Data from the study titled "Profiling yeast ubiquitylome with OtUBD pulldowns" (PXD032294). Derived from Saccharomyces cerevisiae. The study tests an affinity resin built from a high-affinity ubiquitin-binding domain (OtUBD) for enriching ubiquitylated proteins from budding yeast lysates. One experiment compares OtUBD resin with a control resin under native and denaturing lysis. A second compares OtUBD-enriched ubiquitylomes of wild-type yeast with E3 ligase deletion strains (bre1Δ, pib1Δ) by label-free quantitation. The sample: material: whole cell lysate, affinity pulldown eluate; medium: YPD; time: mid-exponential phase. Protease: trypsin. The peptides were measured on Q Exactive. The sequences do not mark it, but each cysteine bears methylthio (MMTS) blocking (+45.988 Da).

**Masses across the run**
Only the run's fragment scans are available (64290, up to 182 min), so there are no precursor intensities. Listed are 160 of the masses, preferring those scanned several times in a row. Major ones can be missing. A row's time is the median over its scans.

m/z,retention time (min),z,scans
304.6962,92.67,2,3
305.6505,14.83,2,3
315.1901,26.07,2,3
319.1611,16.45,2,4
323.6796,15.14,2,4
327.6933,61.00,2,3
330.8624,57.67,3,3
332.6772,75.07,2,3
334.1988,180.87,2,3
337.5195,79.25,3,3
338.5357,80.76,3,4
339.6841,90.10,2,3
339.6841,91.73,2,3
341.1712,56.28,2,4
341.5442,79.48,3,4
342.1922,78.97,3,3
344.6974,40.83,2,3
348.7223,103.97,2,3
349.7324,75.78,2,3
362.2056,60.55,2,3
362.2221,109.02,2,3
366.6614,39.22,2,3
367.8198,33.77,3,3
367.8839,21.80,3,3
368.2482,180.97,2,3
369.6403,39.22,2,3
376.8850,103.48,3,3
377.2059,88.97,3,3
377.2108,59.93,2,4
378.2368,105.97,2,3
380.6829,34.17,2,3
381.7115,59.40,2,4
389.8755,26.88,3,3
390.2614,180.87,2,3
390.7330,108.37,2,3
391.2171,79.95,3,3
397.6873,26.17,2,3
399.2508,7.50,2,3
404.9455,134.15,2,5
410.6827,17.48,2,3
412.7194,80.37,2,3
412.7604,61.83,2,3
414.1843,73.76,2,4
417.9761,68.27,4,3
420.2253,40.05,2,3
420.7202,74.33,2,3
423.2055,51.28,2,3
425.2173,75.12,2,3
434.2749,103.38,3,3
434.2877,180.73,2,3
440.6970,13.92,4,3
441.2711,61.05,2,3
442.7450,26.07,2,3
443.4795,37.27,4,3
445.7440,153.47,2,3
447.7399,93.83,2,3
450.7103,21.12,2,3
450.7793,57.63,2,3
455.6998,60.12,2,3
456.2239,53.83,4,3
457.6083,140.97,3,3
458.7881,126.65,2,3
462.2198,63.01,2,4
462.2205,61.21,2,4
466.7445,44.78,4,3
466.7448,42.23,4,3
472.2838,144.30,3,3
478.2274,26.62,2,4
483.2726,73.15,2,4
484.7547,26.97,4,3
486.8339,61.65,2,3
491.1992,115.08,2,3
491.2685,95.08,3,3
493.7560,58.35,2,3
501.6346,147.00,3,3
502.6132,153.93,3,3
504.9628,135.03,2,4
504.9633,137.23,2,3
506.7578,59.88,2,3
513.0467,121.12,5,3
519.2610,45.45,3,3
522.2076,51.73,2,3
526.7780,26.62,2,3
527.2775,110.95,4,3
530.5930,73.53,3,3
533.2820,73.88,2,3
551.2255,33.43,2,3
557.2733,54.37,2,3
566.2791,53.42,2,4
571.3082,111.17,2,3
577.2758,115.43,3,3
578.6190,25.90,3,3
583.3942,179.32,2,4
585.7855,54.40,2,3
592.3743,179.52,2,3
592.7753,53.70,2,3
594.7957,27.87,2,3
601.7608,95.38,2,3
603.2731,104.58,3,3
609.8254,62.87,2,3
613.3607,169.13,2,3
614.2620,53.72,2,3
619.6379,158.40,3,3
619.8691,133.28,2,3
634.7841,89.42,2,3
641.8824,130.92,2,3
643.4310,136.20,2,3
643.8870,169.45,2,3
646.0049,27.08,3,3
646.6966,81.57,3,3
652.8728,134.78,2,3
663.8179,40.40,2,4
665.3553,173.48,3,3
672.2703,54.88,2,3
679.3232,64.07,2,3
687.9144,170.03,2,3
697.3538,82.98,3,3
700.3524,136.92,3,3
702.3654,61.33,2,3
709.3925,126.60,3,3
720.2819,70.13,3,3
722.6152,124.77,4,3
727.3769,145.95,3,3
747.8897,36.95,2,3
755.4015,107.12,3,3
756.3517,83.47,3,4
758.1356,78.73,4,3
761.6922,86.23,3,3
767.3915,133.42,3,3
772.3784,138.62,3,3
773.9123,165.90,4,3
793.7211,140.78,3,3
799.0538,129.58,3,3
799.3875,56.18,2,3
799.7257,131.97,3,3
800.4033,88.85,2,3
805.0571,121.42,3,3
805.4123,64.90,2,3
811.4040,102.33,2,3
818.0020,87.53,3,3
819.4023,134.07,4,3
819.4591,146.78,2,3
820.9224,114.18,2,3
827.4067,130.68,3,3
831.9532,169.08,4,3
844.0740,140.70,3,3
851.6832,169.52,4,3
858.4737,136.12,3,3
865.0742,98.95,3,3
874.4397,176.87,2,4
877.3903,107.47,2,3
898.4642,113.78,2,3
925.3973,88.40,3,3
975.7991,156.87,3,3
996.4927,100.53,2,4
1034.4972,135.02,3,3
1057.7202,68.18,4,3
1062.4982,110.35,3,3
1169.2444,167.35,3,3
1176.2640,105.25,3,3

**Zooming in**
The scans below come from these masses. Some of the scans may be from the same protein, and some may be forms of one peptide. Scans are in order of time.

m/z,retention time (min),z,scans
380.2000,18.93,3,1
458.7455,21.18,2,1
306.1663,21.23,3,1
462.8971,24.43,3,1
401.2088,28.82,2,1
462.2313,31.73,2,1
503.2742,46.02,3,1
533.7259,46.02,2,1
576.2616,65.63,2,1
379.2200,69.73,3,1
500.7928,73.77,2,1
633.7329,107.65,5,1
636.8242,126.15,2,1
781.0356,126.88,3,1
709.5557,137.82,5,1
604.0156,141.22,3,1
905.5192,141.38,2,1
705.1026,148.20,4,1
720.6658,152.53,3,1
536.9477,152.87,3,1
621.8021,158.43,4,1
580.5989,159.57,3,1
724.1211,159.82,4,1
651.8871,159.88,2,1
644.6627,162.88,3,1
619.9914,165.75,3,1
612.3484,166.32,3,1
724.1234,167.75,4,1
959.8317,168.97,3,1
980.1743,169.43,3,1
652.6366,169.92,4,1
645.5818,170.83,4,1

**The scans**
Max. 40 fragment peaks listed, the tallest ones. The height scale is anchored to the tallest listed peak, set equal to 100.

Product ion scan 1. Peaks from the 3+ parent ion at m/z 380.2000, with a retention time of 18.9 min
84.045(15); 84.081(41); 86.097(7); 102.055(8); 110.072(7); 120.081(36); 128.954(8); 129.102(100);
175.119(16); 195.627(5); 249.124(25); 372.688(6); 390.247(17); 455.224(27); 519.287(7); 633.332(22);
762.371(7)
Peak identities: {"84.045": "imm. E-H2O", "84.081": "imm. K-NH3", "102.055": "imm. E", "120.081": "imm. F", "175.119": "y_1", "195.627": "y_3²⁺", "372.688": "y_6-H2O²⁺", "390.247": "y_3", "455.224": "y_7²⁺", "519.287": "y_4", "633.332": "y_5", "762.371": "y_6"}
Likeliest peptide: TKFENESKR - 0.99
Protein: Nitrogen permease reactivator protein (NPR1, P22211)

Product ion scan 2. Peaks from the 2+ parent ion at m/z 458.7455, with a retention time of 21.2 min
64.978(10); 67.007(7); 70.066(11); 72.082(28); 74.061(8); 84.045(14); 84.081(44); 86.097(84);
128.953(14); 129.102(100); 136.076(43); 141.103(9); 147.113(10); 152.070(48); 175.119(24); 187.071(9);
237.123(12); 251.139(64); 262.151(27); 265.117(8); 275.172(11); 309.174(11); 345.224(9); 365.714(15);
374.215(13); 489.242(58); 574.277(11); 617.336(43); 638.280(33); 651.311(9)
Peak identities: {"84.045": "imm. Q-NH3", "84.081": "imm. K-NH3", "86.097": "imm. L/I", "175.119": "y_1", "187.071": "b_2", "309.174": "y_5²⁺", "365.714": "y_6²⁺", "374.215": "y_3", "489.242": "y_4", "617.336": "y_5"}
Likeliest peptide: ADIKDAQR - 0.99
Protein: Protein SSO2 (SSO2, P39926)

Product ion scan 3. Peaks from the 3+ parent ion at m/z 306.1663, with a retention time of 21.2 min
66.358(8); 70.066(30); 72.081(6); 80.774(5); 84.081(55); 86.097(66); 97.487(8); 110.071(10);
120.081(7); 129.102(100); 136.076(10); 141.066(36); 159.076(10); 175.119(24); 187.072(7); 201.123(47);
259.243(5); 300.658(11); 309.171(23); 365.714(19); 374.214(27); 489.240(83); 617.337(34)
The same neutral mass as scan 2, at another charge and at about the same time. The peaks in common include that scan's b_2, y_1, y_3, y_4, y_5, y_5²⁺ and y_6²⁺.
Peak identities: {"84.081": "imm. K-NH3", "86.097": "imm. L/I", "159.076": "a_2", "175.119": "y_1", "187.072": "b_2", "300.658": "y_5-NH3²⁺", "309.171": "y_5²⁺", "365.714": "y_6²⁺", "374.214": "y_3", "489.240": "y_4", "617.337": "y_5"}
Likeliest peptide: ADIKDAQR - 0.99
Protein: Protein SSO2 (SSO2, P39926)

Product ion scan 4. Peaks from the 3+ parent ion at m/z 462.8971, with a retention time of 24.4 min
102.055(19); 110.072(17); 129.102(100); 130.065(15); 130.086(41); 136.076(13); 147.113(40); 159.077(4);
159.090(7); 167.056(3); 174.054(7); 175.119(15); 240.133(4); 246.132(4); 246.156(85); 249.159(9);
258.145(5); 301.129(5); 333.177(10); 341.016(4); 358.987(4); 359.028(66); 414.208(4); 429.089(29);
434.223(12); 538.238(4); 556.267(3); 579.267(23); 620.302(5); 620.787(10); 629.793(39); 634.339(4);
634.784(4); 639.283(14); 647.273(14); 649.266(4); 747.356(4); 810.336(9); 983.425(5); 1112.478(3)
Peak identities: {"102.055": "imm. E", "110.072": "imm. H", "129.102": "y_1-H2O", "130.086": "y_1-NH3", "147.113": "y_1", "159.090": "imm. W", "258.145": "y_2-H2O", "333.177": "y_3", "434.223": "y_4", "538.238": "int. HRED", "556.267": "b_9²⁺", "579.267": "y_9²⁺", "620.302": "y_5", "620.787": "b_10²⁺", "629.793": "y_10²⁺", "634.339": "b_5-H2O"}
Likeliest peptide: KTHREDWTGEK - 0.99
Protein: Vacuolar transporter chaperone complex subunit 4 (VTC4, P47075)

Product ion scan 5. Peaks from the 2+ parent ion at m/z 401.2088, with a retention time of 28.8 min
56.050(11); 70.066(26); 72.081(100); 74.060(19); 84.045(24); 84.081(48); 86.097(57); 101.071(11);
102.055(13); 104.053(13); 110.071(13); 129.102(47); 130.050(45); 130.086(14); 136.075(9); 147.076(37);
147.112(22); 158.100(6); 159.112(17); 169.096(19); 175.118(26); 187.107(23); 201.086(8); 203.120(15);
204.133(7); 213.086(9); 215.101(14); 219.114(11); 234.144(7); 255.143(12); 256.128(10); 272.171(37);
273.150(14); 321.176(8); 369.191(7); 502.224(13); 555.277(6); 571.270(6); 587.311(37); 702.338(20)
Peak identities: {"70.066": "imm. P", "72.081": "imm. V", "84.045": "imm. E-H2O", "102.055": "imm. E", "175.118": "y_1", "187.107": "a_2", "215.101": "b_2", "255.143": "y_2-NH3", "272.171": "y_2", "587.311": "y_5", "702.338": "y_6"}
Likeliest peptide: VDSVEPR - 0.95
Protein: Nitrogen permease reactivator protein (NPR1, P22211)

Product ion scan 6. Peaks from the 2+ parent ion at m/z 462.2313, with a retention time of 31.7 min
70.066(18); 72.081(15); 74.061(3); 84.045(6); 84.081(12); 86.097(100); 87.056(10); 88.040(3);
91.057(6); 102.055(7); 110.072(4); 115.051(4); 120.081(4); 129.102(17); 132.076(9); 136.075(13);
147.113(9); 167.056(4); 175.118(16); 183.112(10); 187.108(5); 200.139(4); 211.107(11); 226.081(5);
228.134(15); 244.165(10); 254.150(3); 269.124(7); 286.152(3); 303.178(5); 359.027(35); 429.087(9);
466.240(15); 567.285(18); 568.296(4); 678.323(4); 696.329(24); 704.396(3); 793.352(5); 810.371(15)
Peak identities: {"74.061": "imm. T", "84.045": "imm. E-H2O", "86.097": "imm. L/I", "87.056": "imm. N", "102.055": "imm. E", "136.075": "imm. Y", "175.118": "y_1", "200.139": "a_2", "211.107": "b_2-NH3", "228.134": "b_2", "286.152": "y_2-NH3", "303.178": "y_2", "466.240": "y_3", "567.285": "y_4", "678.323": "y_5-H2O", "696.329": "y_5", "793.352": "y_6-NH3", "810.371": "y_6"}
Likeliest peptide: LNETYQR - 0.99
Protein: Protein PET10 (PET10, P36139)

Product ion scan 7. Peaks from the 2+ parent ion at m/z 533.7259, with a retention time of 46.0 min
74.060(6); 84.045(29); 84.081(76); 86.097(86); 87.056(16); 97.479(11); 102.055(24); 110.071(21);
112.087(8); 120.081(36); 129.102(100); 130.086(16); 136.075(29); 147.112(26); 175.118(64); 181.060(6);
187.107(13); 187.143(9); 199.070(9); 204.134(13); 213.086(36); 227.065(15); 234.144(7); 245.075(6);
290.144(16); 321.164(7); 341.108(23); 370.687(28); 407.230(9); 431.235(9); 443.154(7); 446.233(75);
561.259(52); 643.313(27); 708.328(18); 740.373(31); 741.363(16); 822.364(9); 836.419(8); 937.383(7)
Peak identities: {"84.045": "imm. E-H2O", "87.056": "imm. N", "102.055": "a_1", "112.087": "imm. R-NH3", "120.081": "imm. F", "175.118": "y_1", "227.065": "b_2-H2O", "245.075": "b_2", "290.144": "y_2", "341.108": "b_3-H2O", "446.233": "y_4", "561.259": "y_5", "708.328": "y_6", "822.364": "y_7", "937.383": "y_8"}
Likeliest peptide: EDNFDGVDR - 0.99
Protein: Vacuolar transporter chaperone complex subunit 4 (VTC4, P47075)

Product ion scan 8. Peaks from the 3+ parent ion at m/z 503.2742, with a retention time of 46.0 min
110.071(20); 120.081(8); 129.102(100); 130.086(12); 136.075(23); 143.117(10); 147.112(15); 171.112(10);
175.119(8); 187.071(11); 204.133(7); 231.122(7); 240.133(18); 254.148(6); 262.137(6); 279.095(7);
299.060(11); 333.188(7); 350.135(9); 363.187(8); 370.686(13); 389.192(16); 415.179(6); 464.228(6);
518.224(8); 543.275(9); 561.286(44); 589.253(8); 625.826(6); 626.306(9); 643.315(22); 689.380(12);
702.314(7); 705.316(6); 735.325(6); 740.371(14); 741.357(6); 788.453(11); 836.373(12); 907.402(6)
Peak identities: {"129.102": "y_1-H2O", "130.086": "y_1-NH3", "136.075": "imm. Y", "147.112": "y_1", "240.133": "b_2-H2O", "262.137": "y_2", "350.135": "int. YDA", "363.187": "y_3", "415.179": "int. PTTD", "464.228": "y_4", "518.224": "b_4-H2O", "543.275": "y_5-H2O", "561.286": "y_5", "589.253": "b_5-H2O", "625.826": "y_11²⁺", "689.380": "y_6", "788.453": "y_7"}
Likeliest peptide: EKYDAIVKPTTDK - 0.90
Protein: Protein PET10 (PET10, P36139)

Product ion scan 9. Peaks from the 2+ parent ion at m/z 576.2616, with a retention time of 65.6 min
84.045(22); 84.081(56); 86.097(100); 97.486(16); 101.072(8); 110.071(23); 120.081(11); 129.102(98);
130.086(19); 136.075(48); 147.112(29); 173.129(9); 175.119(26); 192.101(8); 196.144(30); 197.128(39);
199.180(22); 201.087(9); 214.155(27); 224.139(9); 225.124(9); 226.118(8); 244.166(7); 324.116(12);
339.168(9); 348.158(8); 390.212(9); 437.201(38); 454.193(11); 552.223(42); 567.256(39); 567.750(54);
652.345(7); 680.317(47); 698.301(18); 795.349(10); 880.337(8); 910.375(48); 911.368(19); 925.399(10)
Peak identities: {"84.045": "imm. Q-NH3", "84.081": "imm. K-NH3", "86.097": "imm. L/I", "101.072": "a_1", "175.119": "y_1", "214.155": "a_2", "224.139": "b_2-H2O", "225.124": "b_2-NH3", "324.116": "y_2", "339.168": "b_3-H2O", "437.201": "y_3", "454.193": "b_4-H2O", "552.223": "y_4", "567.256": "precursor-H2O²⁺", "567.750": "precursor-NH3²⁺", "680.317": "y_5", "698.301": "b_6-NH3", "795.349": "y_6", "910.375": "y_7"}
Likeliest peptide: QLDDKDICR - 0.99
Protein: Vacuolar transporter chaperone complex subunit 4 (VTC4, P47075)

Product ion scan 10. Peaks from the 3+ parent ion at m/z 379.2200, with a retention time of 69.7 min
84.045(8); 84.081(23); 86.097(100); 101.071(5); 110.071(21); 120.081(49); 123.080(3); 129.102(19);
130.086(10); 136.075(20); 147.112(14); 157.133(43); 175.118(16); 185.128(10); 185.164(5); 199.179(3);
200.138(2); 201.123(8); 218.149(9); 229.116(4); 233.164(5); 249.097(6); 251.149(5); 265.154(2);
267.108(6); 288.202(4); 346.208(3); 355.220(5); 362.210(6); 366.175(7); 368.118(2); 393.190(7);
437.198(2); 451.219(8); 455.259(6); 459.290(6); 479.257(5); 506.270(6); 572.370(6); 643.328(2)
Peak identities: no ion series assigned
Likeliest peptide: unassigned

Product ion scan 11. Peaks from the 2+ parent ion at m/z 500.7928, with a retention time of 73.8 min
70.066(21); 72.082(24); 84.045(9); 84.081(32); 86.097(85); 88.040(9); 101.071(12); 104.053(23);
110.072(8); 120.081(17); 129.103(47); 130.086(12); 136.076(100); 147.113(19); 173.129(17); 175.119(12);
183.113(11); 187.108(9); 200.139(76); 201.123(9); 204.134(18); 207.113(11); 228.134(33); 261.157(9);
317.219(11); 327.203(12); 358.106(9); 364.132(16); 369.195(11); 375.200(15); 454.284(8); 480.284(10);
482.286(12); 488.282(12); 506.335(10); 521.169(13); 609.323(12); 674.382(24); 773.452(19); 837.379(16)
Peak identities: {"72.082": "imm. V", "84.081": "imm. K-NH3", "86.097": "imm. L/I", "129.103": "y_1-H2O", "130.086": "y_1-NH3", "147.113": "y_1", "187.108": "int. VS", "200.139": "a_2", "228.134": "b_2", "261.157": "y_2", "327.203": "b_3", "375.200": "y_3", "488.282": "y_4", "674.382": "y_6", "773.452": "y_7"}
Likeliest peptide: NLVSVINNK - 0.99
Protein: Protein transport protein DSL1 (DSL1, P53847)

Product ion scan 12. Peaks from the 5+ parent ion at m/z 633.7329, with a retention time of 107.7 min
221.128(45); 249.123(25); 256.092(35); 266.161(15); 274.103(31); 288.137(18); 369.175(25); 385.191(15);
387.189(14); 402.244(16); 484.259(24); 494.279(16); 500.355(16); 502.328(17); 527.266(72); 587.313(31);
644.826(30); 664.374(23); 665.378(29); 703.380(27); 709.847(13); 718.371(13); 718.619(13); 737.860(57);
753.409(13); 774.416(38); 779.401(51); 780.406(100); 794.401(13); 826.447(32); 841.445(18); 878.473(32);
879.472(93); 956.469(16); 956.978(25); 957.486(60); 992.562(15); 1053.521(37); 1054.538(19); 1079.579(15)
Peak identities: {"484.259": "b_5", "494.279": "y_8²⁺", "502.328": "y_4", "587.313": "y_10²⁺", "644.826": "y_11²⁺", "737.860": "y_13²⁺", "794.401": "y_14²⁺", "956.978": "y_17²⁺"}
Likeliest peptide: VPVGMVYQLHKPLDLGEDGEVRDDINKK - 0.90
Protein: Pre-rRNA-processing protein RIX1 (RIX1, P38883)

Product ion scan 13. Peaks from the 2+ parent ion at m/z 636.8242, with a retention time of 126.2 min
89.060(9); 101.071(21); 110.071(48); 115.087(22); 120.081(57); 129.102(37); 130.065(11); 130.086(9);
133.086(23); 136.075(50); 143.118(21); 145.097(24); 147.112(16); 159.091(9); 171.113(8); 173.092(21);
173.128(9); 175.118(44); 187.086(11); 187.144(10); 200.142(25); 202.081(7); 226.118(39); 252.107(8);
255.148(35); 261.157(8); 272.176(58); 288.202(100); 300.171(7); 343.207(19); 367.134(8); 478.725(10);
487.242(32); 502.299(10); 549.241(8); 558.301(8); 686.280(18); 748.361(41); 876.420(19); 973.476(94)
Peak identities: {"101.071": "imm. Q", "159.091": "imm. W", "175.118": "y_1", "226.118": "int. PQ", "272.176": "a_2", "288.202": "y_2", "300.171": "b_2", "478.725": "y_8-NH3²⁺", "487.242": "y_8²⁺", "502.299": "y_4", "686.280": "int. PQMDVD", "748.361": "y_6", "876.420": "y_7", "973.476": "y_8"}
Likeliest peptide: WLPQMDVDIR - 0.99
Protein: Vacuolar transporter chaperone complex subunit 4 (VTC4, P47075)

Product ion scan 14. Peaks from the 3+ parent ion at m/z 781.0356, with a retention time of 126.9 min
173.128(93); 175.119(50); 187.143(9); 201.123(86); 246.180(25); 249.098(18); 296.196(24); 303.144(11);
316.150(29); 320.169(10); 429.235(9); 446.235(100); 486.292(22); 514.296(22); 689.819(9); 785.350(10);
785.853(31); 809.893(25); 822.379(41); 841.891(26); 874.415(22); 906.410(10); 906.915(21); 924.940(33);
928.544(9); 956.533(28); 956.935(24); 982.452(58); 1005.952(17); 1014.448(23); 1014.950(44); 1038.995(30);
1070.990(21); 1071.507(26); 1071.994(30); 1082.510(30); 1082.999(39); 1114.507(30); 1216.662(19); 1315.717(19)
Against scan 7, this peptide measures about 1274.65 Da heavier. Shared peaks include that scan's y_1, y_4 and y_7.
Peak identities: {"173.128": "a_2", "175.119": "y_1", "201.123": "b_2", "296.196": "b_3-H2O", "316.150": "int. SLD", "429.235": "b_4", "446.235": "y_4", "785.350": "y_13²⁺", "809.893": "y_14-CH4SO²⁺", "822.379": "y_7", "841.891": "y_14²⁺", "874.415": "y_15-CH4SO²⁺", "906.410": "y_15²⁺", "906.915": "y_15²⁺ isotope", "924.940": "y_16-CH4SO²⁺", "956.935": "y_16²⁺", "982.452": "y_17-CH4SO²⁺", "1014.448": "y_17²⁺", "1014.950": "y_17²⁺ isotope", "1038.995": "y_18-CH4SO²⁺", "1070.990": "y_18²⁺", "1082.510": "y_19-CH4SO²⁺", "1114.507": "y_19²⁺"}
Likeliest peptide: ISLDTELTM[Oxidation]VREDNFDGVDR - 0.99
Protein: Vacuolar transporter chaperone complex subunit 4 (VTC4, P47075)

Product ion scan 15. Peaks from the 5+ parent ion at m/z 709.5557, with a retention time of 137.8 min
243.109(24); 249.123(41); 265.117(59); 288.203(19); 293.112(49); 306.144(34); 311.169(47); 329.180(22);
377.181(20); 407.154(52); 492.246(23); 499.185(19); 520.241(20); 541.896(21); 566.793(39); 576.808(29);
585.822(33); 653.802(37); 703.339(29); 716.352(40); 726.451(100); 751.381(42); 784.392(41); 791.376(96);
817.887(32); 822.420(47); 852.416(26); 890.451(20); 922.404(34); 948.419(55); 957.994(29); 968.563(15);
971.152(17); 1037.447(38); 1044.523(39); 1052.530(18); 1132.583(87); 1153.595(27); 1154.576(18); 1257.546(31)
Peak identities: {"265.117": "a_2", "293.112": "b_2", "311.169": "int. TQV-H2O", "329.180": "int. TQV", "407.154": "b_3", "492.246": "a_4", "520.241": "b_4", "653.802": "y_10²⁺", "703.339": "y_11²⁺", "784.392": "b_13²⁺", "817.887": "y_13²⁺", "852.416": "y_21³⁺", "1052.530": "y_17²⁺", "1153.595": "b_20-H2O²⁺"}
Likeliest peptide: YENIINQIDAQHKDLLTQVSEEQEMELRR selected as M+1 - 0.75; YENIIN[Deamidated]QIDAQHKDLLTQVSEEQEMELRR - 0.10
Deamidation and a 13C precursor both add about 1 Da.
Protein: Protein SSO2 (SSO2, P39926)

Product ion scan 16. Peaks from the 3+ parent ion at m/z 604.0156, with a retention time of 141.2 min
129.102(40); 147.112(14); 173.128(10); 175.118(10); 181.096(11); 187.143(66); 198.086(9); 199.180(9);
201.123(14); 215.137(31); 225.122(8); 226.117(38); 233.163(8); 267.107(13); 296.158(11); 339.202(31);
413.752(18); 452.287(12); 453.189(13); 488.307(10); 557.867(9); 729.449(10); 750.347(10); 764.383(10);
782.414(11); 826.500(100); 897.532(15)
Peak identities: {"129.102": "y_1-H2O", "147.112": "y_1", "173.128": "int. SL-CO", "201.123": "int. SL", "215.137": "a_2", "225.122": "b_2-H2O", "226.117": "int. PQ", "296.158": "b_3-H2O", "339.202": "int. PQI", "413.752": "y_7²⁺", "452.287": "int. PQIL", "488.307": "y_4", "729.449": "y_6", "782.414": "b_8-H2O", "826.500": "y_7", "897.532": "y_8"}
Likeliest peptide: ELAAQSLSLAPQILVEK - 0.90
Protein: Carbamoyl phosphate synthase arginine-specific large chain (CPA2, P03965)

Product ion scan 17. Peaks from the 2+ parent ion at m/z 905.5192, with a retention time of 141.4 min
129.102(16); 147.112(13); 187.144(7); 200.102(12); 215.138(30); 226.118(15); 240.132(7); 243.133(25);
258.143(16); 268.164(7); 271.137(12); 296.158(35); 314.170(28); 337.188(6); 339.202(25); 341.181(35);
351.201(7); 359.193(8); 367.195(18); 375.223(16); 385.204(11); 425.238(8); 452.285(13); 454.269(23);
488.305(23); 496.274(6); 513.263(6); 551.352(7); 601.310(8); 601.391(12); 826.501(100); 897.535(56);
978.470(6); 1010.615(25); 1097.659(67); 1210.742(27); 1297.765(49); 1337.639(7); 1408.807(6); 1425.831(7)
Same neutral mass as scan 16, in a different charge state and at about the same time. Recurring here: scan 16's y_1, y_4, y_7 and y_8.
Peak identities: {"129.102": "y_1-H2O", "147.112": "y_1", "200.102": "int. AQ", "215.138": "a_2", "226.118": "int. PQ", "243.133": "b_2", "258.143": "y_2-H2O", "271.137": "int. AAQ", "296.158": "b_3-H2O", "314.170": "b_3", "339.202": "int. PQI", "367.195": "b_4-H2O", "375.223": "y_3", "385.204": "b_4", "452.285": "int. PQIL", "488.305": "y_4", "513.263": "b_5", "551.352": "int. PQILV", "601.391": "y_5", "826.501": "y_7", "897.535": "y_8", "1010.615": "y_9", "1097.659": "y_10", "1210.742": "y_11", "1297.765": "y_12", "1408.807": "y_13-NH3", "1425.831": "y_13"}
Likeliest peptide: ELAAQSLSLAPQILVEK - 0.99
Protein: Carbamoyl phosphate synthase arginine-specific large chain (CPA2, P03965)

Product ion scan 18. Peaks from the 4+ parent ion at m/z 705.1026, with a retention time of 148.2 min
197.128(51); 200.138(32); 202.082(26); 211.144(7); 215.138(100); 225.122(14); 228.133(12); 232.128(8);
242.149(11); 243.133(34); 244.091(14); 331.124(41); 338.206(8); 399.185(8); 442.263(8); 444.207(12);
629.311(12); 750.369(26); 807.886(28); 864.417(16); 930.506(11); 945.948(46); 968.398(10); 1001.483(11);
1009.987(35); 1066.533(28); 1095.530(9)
Peak identities: {"202.082": "int. SN", "215.138": "a_2", "225.122": "b_2-H2O", "242.149": "int. LQ", "243.133": "b_2", "244.091": "int. NE", "331.124": "int. SNE", "338.206": "b_3-H2O", "444.207": "int. LSNE", "750.369": "y_11²⁺", "807.886": "y_12²⁺", "864.417": "y_13²⁺", "945.948": "y_14²⁺", "1001.483": "y_15-NH3²⁺", "1009.987": "y_15²⁺", "1066.533": "y_16²⁺"}
Likeliest peptide: EILSNELQYIDKDYFIQEMNRR - 0.90
Protein: Spindle pole body assembly component MPS3 (MPS3, P47069)

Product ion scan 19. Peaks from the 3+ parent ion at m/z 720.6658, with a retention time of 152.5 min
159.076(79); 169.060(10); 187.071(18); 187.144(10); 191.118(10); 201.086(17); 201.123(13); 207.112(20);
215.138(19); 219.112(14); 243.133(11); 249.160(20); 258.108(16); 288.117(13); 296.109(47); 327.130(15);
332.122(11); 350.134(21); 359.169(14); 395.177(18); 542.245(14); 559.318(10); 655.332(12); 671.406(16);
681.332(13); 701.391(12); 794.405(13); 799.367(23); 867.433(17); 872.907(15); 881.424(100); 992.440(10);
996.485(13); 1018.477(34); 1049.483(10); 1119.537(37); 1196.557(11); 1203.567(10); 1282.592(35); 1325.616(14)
Peak identities: {"159.076": "b_2", "169.060": "int. EG-H2O", "187.071": "int. EG", "191.118": "int. AF-CO", "201.086": "int. AE", "215.138": "int. EL-CO", "219.112": "int. AF", "243.133": "int. EL", "258.108": "int. AEG", "288.117": "b_3", "296.109": "y_2", "327.130": "b_4-H2O", "332.122": "int. FSD-H2O", "350.134": "int. FSD", "395.177": "y_3", "542.245": "y_4", "655.332": "y_5", "799.367": "y_13²⁺", "872.907": "y_14²⁺", "881.424": "y_7", "992.440": "y_17-H2O²⁺", "1018.477": "y_8", "1119.537": "y_9", "1282.592": "y_10"}
Likeliest peptide: SAEGAFSDIYTHPELFVCK - 0.99
Protein: Pre-rRNA-processing protein RIX1 (RIX1, P38883)

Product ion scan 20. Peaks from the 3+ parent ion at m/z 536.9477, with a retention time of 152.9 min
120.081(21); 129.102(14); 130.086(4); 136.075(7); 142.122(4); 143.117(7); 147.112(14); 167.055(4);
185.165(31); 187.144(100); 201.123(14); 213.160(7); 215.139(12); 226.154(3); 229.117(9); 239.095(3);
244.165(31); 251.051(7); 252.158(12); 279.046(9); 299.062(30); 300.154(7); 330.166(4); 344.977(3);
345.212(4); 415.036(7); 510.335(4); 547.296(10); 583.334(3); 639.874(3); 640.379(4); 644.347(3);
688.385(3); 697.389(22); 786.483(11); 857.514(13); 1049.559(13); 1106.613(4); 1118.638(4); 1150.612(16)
Peak identities: {"120.081": "imm. F", "129.102": "y_1-H2O", "130.086": "y_1-NH3", "136.075": "imm. Y", "147.112": "y_1", "185.165": "a_2", "187.144": "y_3²⁺", "213.160": "b_2", "251.051": "int. CE-CO", "279.046": "int. CE", "510.335": "y_4", "786.483": "y_6", "857.514": "y_7", "1118.638": "y_9"}
Likeliest peptide: LVCENFAYLHLLK - 0.99
Protein: Pre-rRNA-processing protein RIX1 (RIX1, P38883)

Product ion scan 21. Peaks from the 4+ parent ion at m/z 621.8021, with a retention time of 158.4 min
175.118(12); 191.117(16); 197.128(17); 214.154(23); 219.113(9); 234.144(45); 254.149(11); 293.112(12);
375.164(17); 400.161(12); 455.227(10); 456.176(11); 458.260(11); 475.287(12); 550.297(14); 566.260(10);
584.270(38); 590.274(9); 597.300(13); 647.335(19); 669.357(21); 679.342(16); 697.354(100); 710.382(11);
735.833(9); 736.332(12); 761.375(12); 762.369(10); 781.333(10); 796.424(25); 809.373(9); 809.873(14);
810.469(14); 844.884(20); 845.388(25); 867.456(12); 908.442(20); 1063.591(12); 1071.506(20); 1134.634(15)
Peak identities: {"219.113": "b_3-H2O²⁺", "234.144": "y_2", "293.112": "int. YE", "400.161": "int. FDH", "455.227": "b_3", "456.176": "int. YYE", "458.260": "y_4-NH3", "475.287": "y_4", "566.260": "b_4-H2O", "584.270": "b_4", "647.335": "y_6", "669.357": "a_5", "679.342": "b_5-H2O", "697.354": "b_5", "735.833": "y_12²⁺", "736.332": "y_12²⁺ isotope", "761.375": "y_7", "796.424": "b_6", "809.373": "y_13²⁺", "809.873": "y_13²⁺ isotope", "844.884": "y_14²⁺", "845.388": "y_14²⁺ isotope", "867.456": "b_7", "908.442": "y_8", "1071.506": "y_9"}
Likeliest peptide: KYYEIVAFFDHYFNGDQISK - 0.99
Protein: Vacuolar transporter chaperone complex subunit 4 (VTC4, P47075)

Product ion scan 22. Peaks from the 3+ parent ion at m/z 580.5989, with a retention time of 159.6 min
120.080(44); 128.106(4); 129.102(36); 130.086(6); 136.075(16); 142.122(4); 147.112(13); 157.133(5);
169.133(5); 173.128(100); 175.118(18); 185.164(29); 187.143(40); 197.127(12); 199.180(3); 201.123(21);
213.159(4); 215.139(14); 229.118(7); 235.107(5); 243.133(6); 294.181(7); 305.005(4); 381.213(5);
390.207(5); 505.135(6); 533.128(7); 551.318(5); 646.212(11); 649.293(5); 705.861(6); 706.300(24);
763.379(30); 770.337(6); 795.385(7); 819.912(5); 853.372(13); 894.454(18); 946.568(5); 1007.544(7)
Peak identities: {"120.080": "imm. F", "129.102": "y_1-H2O", "130.086": "y_1-NH3", "147.112": "y_1", "173.128": "a_2", "185.164": "int. LV-CO", "201.123": "b_2", "213.159": "int. LV", "229.118": "int. ID", "235.107": "int. SF", "294.181": "y_2", "381.213": "y_3", "533.128": "int. DMCH", "551.318": "y_5", "770.337": "y_13²⁺", "795.385": "y_7", "894.454": "y_8", "1007.544": "y_9"}
Likeliest peptide: SIDMCHLVEDGLSFK - 0.99
Protein: Nitrogen permease reactivator protein (NPR1, P22211)

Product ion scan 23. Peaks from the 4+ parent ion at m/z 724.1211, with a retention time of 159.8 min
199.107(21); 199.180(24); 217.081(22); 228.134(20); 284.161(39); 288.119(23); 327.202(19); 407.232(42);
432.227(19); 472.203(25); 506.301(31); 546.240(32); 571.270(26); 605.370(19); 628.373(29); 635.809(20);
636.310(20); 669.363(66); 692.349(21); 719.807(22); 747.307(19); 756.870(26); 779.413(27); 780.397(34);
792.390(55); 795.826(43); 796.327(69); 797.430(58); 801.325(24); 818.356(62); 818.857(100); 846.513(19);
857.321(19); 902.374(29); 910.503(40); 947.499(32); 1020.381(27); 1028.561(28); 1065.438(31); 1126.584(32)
Peak identities: {"288.119": "int. ASE", "407.232": "y_3", "506.301": "y_4", "635.809": "b_11²⁺", "636.310": "b_11²⁺ isotope", "669.363": "y_5", "692.349": "b_12²⁺", "756.870": "b_13²⁺", "780.397": "y_6-NH3", "792.390": "b_14²⁺", "846.513": "y_7-CH4SO", "910.503": "y_7", "1126.584": "y_9"}
Likeliest peptide: EGKKPMNEIENLEALASEIQYVM[Oxidation]LK - 0.90
Protein: Vacuolar transporter chaperone complex subunit 4 (VTC4, P47075)

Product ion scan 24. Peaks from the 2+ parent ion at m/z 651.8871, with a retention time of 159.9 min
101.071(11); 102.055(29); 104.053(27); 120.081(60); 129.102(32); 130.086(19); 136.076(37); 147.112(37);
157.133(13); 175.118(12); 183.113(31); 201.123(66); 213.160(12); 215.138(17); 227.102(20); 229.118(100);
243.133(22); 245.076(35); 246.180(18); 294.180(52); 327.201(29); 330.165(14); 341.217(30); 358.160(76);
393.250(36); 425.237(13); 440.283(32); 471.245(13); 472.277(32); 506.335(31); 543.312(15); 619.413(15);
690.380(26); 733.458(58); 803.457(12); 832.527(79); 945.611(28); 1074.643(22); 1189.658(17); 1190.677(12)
Peak identities: {"102.055": "imm. E", "120.081": "imm. F", "129.102": "y_1-H2O", "130.086": "y_1-NH3", "147.112": "y_1", "201.123": "a_2", "213.160": "int. LV", "215.138": "int. EL-CO", "229.118": "b_2", "243.133": "int. EL", "245.076": "int. DE", "294.180": "y_2", "327.201": "int. LVN", "330.165": "a_3", "341.217": "int. NLL", "358.160": "b_3", "393.250": "y_3", "440.283": "int. LVNL", "471.245": "b_4", "506.335": "y_4", "619.413": "y_5", "733.458": "y_6", "832.527": "y_7", "945.611": "y_8", "1074.643": "y_9"}
Likeliest peptide: LDELVNLLVFK - 0.99
Protein: Protein PET10 (PET10, P36139)

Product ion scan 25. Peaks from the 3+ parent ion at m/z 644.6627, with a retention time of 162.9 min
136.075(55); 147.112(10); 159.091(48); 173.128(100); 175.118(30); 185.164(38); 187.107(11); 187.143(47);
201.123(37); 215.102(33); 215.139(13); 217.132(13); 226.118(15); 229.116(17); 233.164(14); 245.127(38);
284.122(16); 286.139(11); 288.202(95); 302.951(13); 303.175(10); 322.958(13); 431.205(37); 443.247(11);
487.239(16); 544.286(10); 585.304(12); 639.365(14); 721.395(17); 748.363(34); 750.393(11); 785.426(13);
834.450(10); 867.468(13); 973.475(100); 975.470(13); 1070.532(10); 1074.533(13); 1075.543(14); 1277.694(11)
Peak identities: {"159.091": "imm. W", "175.118": "y_1", "187.107": "a_2", "215.102": "b_2", "284.122": "b_3-H2O", "288.202": "y_2", "431.205": "int. PFW", "487.239": "y_8²⁺", "544.286": "int. IPFW", "748.363": "y_6", "973.475": "y_8"}
Likeliest peptide: VDSIPFWLPQMDVDIR selected as M+1 - 0.90
Protein: Vacuolar transporter chaperone complex subunit 4 (VTC4, P47075)

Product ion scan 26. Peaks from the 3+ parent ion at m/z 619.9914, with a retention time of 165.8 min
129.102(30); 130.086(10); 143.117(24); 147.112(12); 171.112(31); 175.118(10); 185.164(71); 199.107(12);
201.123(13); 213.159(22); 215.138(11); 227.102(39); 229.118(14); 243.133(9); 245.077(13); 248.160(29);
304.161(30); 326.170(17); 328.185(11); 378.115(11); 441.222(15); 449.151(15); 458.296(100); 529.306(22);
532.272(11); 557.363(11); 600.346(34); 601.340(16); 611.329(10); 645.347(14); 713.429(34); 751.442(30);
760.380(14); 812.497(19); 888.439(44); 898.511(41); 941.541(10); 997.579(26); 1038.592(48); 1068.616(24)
Peak identities: {"129.102": "y_1-H2O", "130.086": "y_1-NH3", "143.117": "a_2", "147.112": "y_1", "171.112": "b_2", "248.160": "y_2", "378.115": "int. DCL", "441.222": "int. VFGH", "449.151": "int. DCLA", "458.296": "y_4", "557.363": "y_5", "751.442": "y_7", "898.511": "y_8", "997.579": "y_9", "1068.616": "y_10"}
Likeliest peptide: LGLEDCLAVFGHVPITK - 0.99
Protein: Uncharacterized protein YDR476C (YDR476C, Q03362)
Likely interfering peptide: VLDLFKPFESFLPEVIAPERK/4 at m/z 619.35, with b_2 213.159, b_3 328.185, y_4 529.306, y_5 600.346, y_6 713.429, y_7 812.497, y_8 941.541, y_9 1038.592

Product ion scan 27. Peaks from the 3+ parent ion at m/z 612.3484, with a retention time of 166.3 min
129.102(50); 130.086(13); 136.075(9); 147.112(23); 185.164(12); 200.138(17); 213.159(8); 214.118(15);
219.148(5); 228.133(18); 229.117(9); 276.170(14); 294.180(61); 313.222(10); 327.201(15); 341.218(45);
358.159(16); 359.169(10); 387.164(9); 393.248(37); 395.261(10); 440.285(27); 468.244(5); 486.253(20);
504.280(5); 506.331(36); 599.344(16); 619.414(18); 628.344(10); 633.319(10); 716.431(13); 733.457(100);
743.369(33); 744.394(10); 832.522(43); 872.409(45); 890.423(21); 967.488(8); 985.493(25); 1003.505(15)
Relative to scan 24, the neutral mass is about 532.26 Da heavier. Recurring here: scan 24's y_1, y_2, y_3, y_4, y_5, y_6 and y_7. Shifted by that mass: scan 24's b_3 to 890.423 (b_8 here), b_4 to 1003.505 (b_9 here).
Peak identities: {"129.102": "y_1-H2O", "130.086": "y_1-NH3", "147.112": "y_1", "185.164": "int. LV-CO", "200.138": "int. NL-CO", "213.159": "int. LV", "214.118": "int. VN", "228.133": "int. NL", "229.117": "int. LD", "276.170": "y_2-H2O", "294.180": "y_2", "327.201": "int. LVN", "341.218": "int. NLL", "358.159": "int. LDE", "387.164": "b_4-H2O", "393.248": "y_3", "440.285": "int. LVNL", "486.253": "int. KLDE", "504.280": "int. FKLD", "506.331": "y_4", "619.414": "y_5", "628.344": "b_6-H2O", "716.431": "y_6-NH3", "733.457": "y_6", "743.369": "b_7-H2O", "832.522": "y_7", "872.409": "b_8-H2O", "890.423": "b_8", "985.493": "b_9-H2O", "1003.505": "b_9"}
Likeliest peptide: EGAFKLDELVNLLVFK - 0.99
Protein: Protein PET10 (PET10, P36139)

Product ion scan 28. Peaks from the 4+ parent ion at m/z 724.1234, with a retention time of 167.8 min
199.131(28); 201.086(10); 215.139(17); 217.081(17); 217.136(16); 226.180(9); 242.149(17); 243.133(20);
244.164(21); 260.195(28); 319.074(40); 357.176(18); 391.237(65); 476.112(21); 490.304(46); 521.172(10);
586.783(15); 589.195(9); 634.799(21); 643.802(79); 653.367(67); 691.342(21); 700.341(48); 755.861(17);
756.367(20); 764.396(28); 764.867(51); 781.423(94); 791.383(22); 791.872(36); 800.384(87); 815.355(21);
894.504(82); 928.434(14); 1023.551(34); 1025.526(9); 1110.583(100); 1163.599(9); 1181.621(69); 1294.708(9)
Peak identities: {"201.086": "int. EA", "215.139": "int. EI-CO", "217.081": "int. SE", "242.149": "int. IQ", "243.133": "int. EI", "260.195": "y_2", "357.176": "int. NEI", "391.237": "y_3", "490.304": "y_4", "586.783": "b_10²⁺", "634.799": "b_11-H2O²⁺", "643.802": "b_11²⁺", "653.367": "y_5", "691.342": "b_12-H2O²⁺", "700.341": "b_12²⁺", "755.861": "b_13-H2O²⁺", "756.367": "b_13-H2O²⁺ isotope", "764.396": "y_6-NH3", "764.867": "b_13²⁺", "781.423": "y_6", "791.383": "b_14-H2O²⁺", "791.872": "b_14-NH3²⁺", "800.384": "b_14²⁺", "894.504": "y_7", "1023.551": "y_8", "1110.583": "y_9", "1163.599": "y_10-H2O", "1181.621": "y_10", "1294.708": "y_11"}
Likeliest peptide: EGKKPM[Oxidation]NEIENLEALASEIQYVMLK - 0.99
Protein: Vacuolar transporter chaperone complex subunit 4 (VTC4, P47075)

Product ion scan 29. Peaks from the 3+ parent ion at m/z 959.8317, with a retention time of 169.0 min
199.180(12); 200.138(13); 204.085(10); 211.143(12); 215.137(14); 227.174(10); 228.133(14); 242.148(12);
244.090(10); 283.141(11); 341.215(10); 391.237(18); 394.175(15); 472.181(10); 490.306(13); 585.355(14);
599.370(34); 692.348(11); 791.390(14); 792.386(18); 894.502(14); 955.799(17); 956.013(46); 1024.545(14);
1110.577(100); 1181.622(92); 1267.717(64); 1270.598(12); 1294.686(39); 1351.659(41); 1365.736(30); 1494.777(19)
Against scan 23, the neutral mass is about 15.98 Da lighter. Shared peaks include scan 23's b_12²⁺ and b_14²⁺. Shifted by that mass: that scan's y_7 to 894.502.
Peak identities: {"200.138": "int. NL-CO", "228.133": "int. NL", "242.148": "int. IQ", "244.090": "int. NE", "391.237": "y_3", "394.175": "int. YVM", "472.181": "int. PMNE", "490.306": "y_4", "692.348": "b_12²⁺", "792.386": "b_14²⁺", "894.502": "y_7", "1110.577": "y_9", "1181.622": "y_10", "1270.598": "b_11", "1294.686": "y_11", "1365.736": "y_12", "1494.777": "y_13"}
Likeliest peptide: EGKKPMNEIENLEALASEIQYVMLK - 0.90
Protein: Vacuolar transporter chaperone complex subunit 4 (VTC4, P47075)

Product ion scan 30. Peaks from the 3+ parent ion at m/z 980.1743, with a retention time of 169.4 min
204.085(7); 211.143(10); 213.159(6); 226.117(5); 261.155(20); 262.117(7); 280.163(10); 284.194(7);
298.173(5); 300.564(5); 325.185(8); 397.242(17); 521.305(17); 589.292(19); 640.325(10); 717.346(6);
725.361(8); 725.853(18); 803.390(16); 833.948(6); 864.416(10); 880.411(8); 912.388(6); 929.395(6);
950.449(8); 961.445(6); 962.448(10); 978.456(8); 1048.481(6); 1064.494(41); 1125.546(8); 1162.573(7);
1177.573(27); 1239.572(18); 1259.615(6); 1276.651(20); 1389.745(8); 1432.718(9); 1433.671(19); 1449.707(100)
Peak identities: no ion series assigned
Likeliest peptide: unassigned

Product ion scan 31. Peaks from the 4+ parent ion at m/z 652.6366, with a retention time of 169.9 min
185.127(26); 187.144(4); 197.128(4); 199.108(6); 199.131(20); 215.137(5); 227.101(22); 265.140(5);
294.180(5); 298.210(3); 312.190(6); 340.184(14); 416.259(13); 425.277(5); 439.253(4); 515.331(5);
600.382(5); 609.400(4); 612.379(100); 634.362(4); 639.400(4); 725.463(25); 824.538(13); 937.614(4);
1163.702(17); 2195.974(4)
Peak identities: {"185.127": "b_2", "187.144": "int. TL-CO", "197.128": "int. PV", "199.108": "int. PT", "215.137": "int. TL", "227.101": "int. EP", "294.180": "int. IPT-H2O", "298.210": "b_3", "312.190": "int. IPT", "340.184": "int. PEL", "416.259": "y_3", "425.277": "int. IIPT", "439.253": "int. PELV", "515.331": "y_4", "609.400": "b_6", "612.379": "y_5", "639.400": "int. PTLITL", "725.463": "y_6", "824.538": "y_7", "937.614": "y_8", "1163.702": "y_10"}
Likeliest peptide: AIIPTLITLSQYEPELVLPVLQR selected as M+1 - 0.90
Protein: Pre-rRNA-processing protein RIX1 (RIX1, P38883)

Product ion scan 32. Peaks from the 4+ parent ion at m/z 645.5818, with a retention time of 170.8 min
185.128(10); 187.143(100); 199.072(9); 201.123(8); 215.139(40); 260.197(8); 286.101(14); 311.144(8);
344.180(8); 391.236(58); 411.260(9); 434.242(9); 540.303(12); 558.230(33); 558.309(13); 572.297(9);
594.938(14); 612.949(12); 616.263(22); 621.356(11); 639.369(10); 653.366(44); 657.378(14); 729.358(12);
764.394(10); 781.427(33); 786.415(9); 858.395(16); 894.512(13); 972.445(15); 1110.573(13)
Relative to scan 28, this peptide measures about 314.17 Da lighter. Recurring here: that scan's y_2, y_3, y_5, y_6, y_7 and y_9.
Peak identities: {"260.197": "y_2", "391.236": "y_3", "653.366": "y_5", "729.358": "b_6", "764.394": "y_6-NH3", "781.427": "y_6", "858.395": "b_7", "894.512": "y_7", "972.445": "b_8", "1110.573": "y_9"}
Likeliest peptide: KPM[Oxidation]NEIENLEALASEIQYVMLK - 0.90
Protein: Vacuolar transporter chaperone complex subunit 4 (VTC4, P47075)

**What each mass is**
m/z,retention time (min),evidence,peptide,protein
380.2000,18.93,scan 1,TKFENESKR,NPR1
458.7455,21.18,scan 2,ADIKDAQR,SSO2
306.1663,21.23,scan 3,ADIKDAQR,SSO2
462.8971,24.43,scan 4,KTHREDWTGEK,VTC4
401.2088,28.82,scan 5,VDSVEPR,NPR1
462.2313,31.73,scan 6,LNETYQR,PET10
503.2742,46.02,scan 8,EKYDAIVKPTTDK,PET10
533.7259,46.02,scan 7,EDNFDGVDR,VTC4
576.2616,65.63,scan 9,QLDDKDICR,VTC4
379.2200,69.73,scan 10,unassigned,-
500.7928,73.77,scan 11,NLVSVINNK,DSL1
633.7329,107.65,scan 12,VPVGMVYQLHKPLDLGEDGEVRDDINKK,RIX1
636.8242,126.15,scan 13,WLPQMDVDIR,VTC4
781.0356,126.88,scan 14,ISLDTELTM[Oxidation]VREDNFDGVDR,VTC4
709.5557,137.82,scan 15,YENIINQIDAQHKDLLTQVSEEQEMELRR selected as M+1 (uncertain),SSO2
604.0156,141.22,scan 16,ELAAQSLSLAPQILVEK,CPA2
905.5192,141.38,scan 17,ELAAQSLSLAPQILVEK,CPA2
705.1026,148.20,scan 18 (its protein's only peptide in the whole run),EILSNELQYIDKDYFIQEMNRR,MPS3 (rests on one peptide)
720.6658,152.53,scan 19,SAEGAFSDIYTHPELFVCK,RIX1
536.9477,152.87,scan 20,LVCENFAYLHLLK,RIX1
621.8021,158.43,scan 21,KYYEIVAFFDHYFNGDQISK,VTC4
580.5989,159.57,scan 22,SIDMCHLVEDGLSFK,NPR1
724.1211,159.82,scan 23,EGKKPMNEIENLEALASEIQYVM[Oxidation]LK,VTC4
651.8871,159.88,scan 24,LDELVNLLVFK,PET10
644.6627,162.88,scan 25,VDSIPFWLPQMDVDIR selected as M+1,VTC4
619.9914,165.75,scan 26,LGLEDCLAVFGHVPITK,YDR476C
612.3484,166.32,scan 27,EGAFKLDELVNLLVFK,PET10
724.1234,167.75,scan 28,EGKKPM[Oxidation]NEIENLEALASEIQYVMLK,VTC4
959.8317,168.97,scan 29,EGKKPMNEIENLEALASEIQYVMLK,VTC4
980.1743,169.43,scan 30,unassigned,-
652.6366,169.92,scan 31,AIIPTLITLSQYEPELVLPVLQR selected as M+1,RIX1
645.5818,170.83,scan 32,KPM[Oxidation]NEIENLEALASEIQYVMLK,VTC4

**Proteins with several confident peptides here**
- Scans 1, 5 and 22: 3 peptides of Nitrogen permease reactivator protein (NPR1, P22211). These scans cover residues 220-226, 471-479 and 744-758 of its 790 residues.
- Scans 2, 3 and 15: 2 peptides of Protein SSO2 (SSO2, P39926). These scans cover residues 54-82 and 100-107 of its 295 residues.
- Scans 4, 7, 9, 13, 14, 21, 23, 25, 28, 29 and 32: 9 peptides of Vacuolar transporter chaperone complex subunit 4 (VTC4, P47075). These scans cover residues 281-291, 324-348, 374-393, 411-419, 471-486 and 575-594 of its 721 residues.
- Scans 6, 8, 24 and 27: 4 peptides of Protein PET10 (PET10, P36139). These scans cover residues 79-94, 200-212 and 225-231 of its 283 residues.
- Scans 12, 19, 20 and 31: 4 peptides of Pre-rRNA-processing protein RIX1 (RIX1, P38883). These scans cover residues 148-170, 208-220, 499-517 and 611-638 of its 763 residues.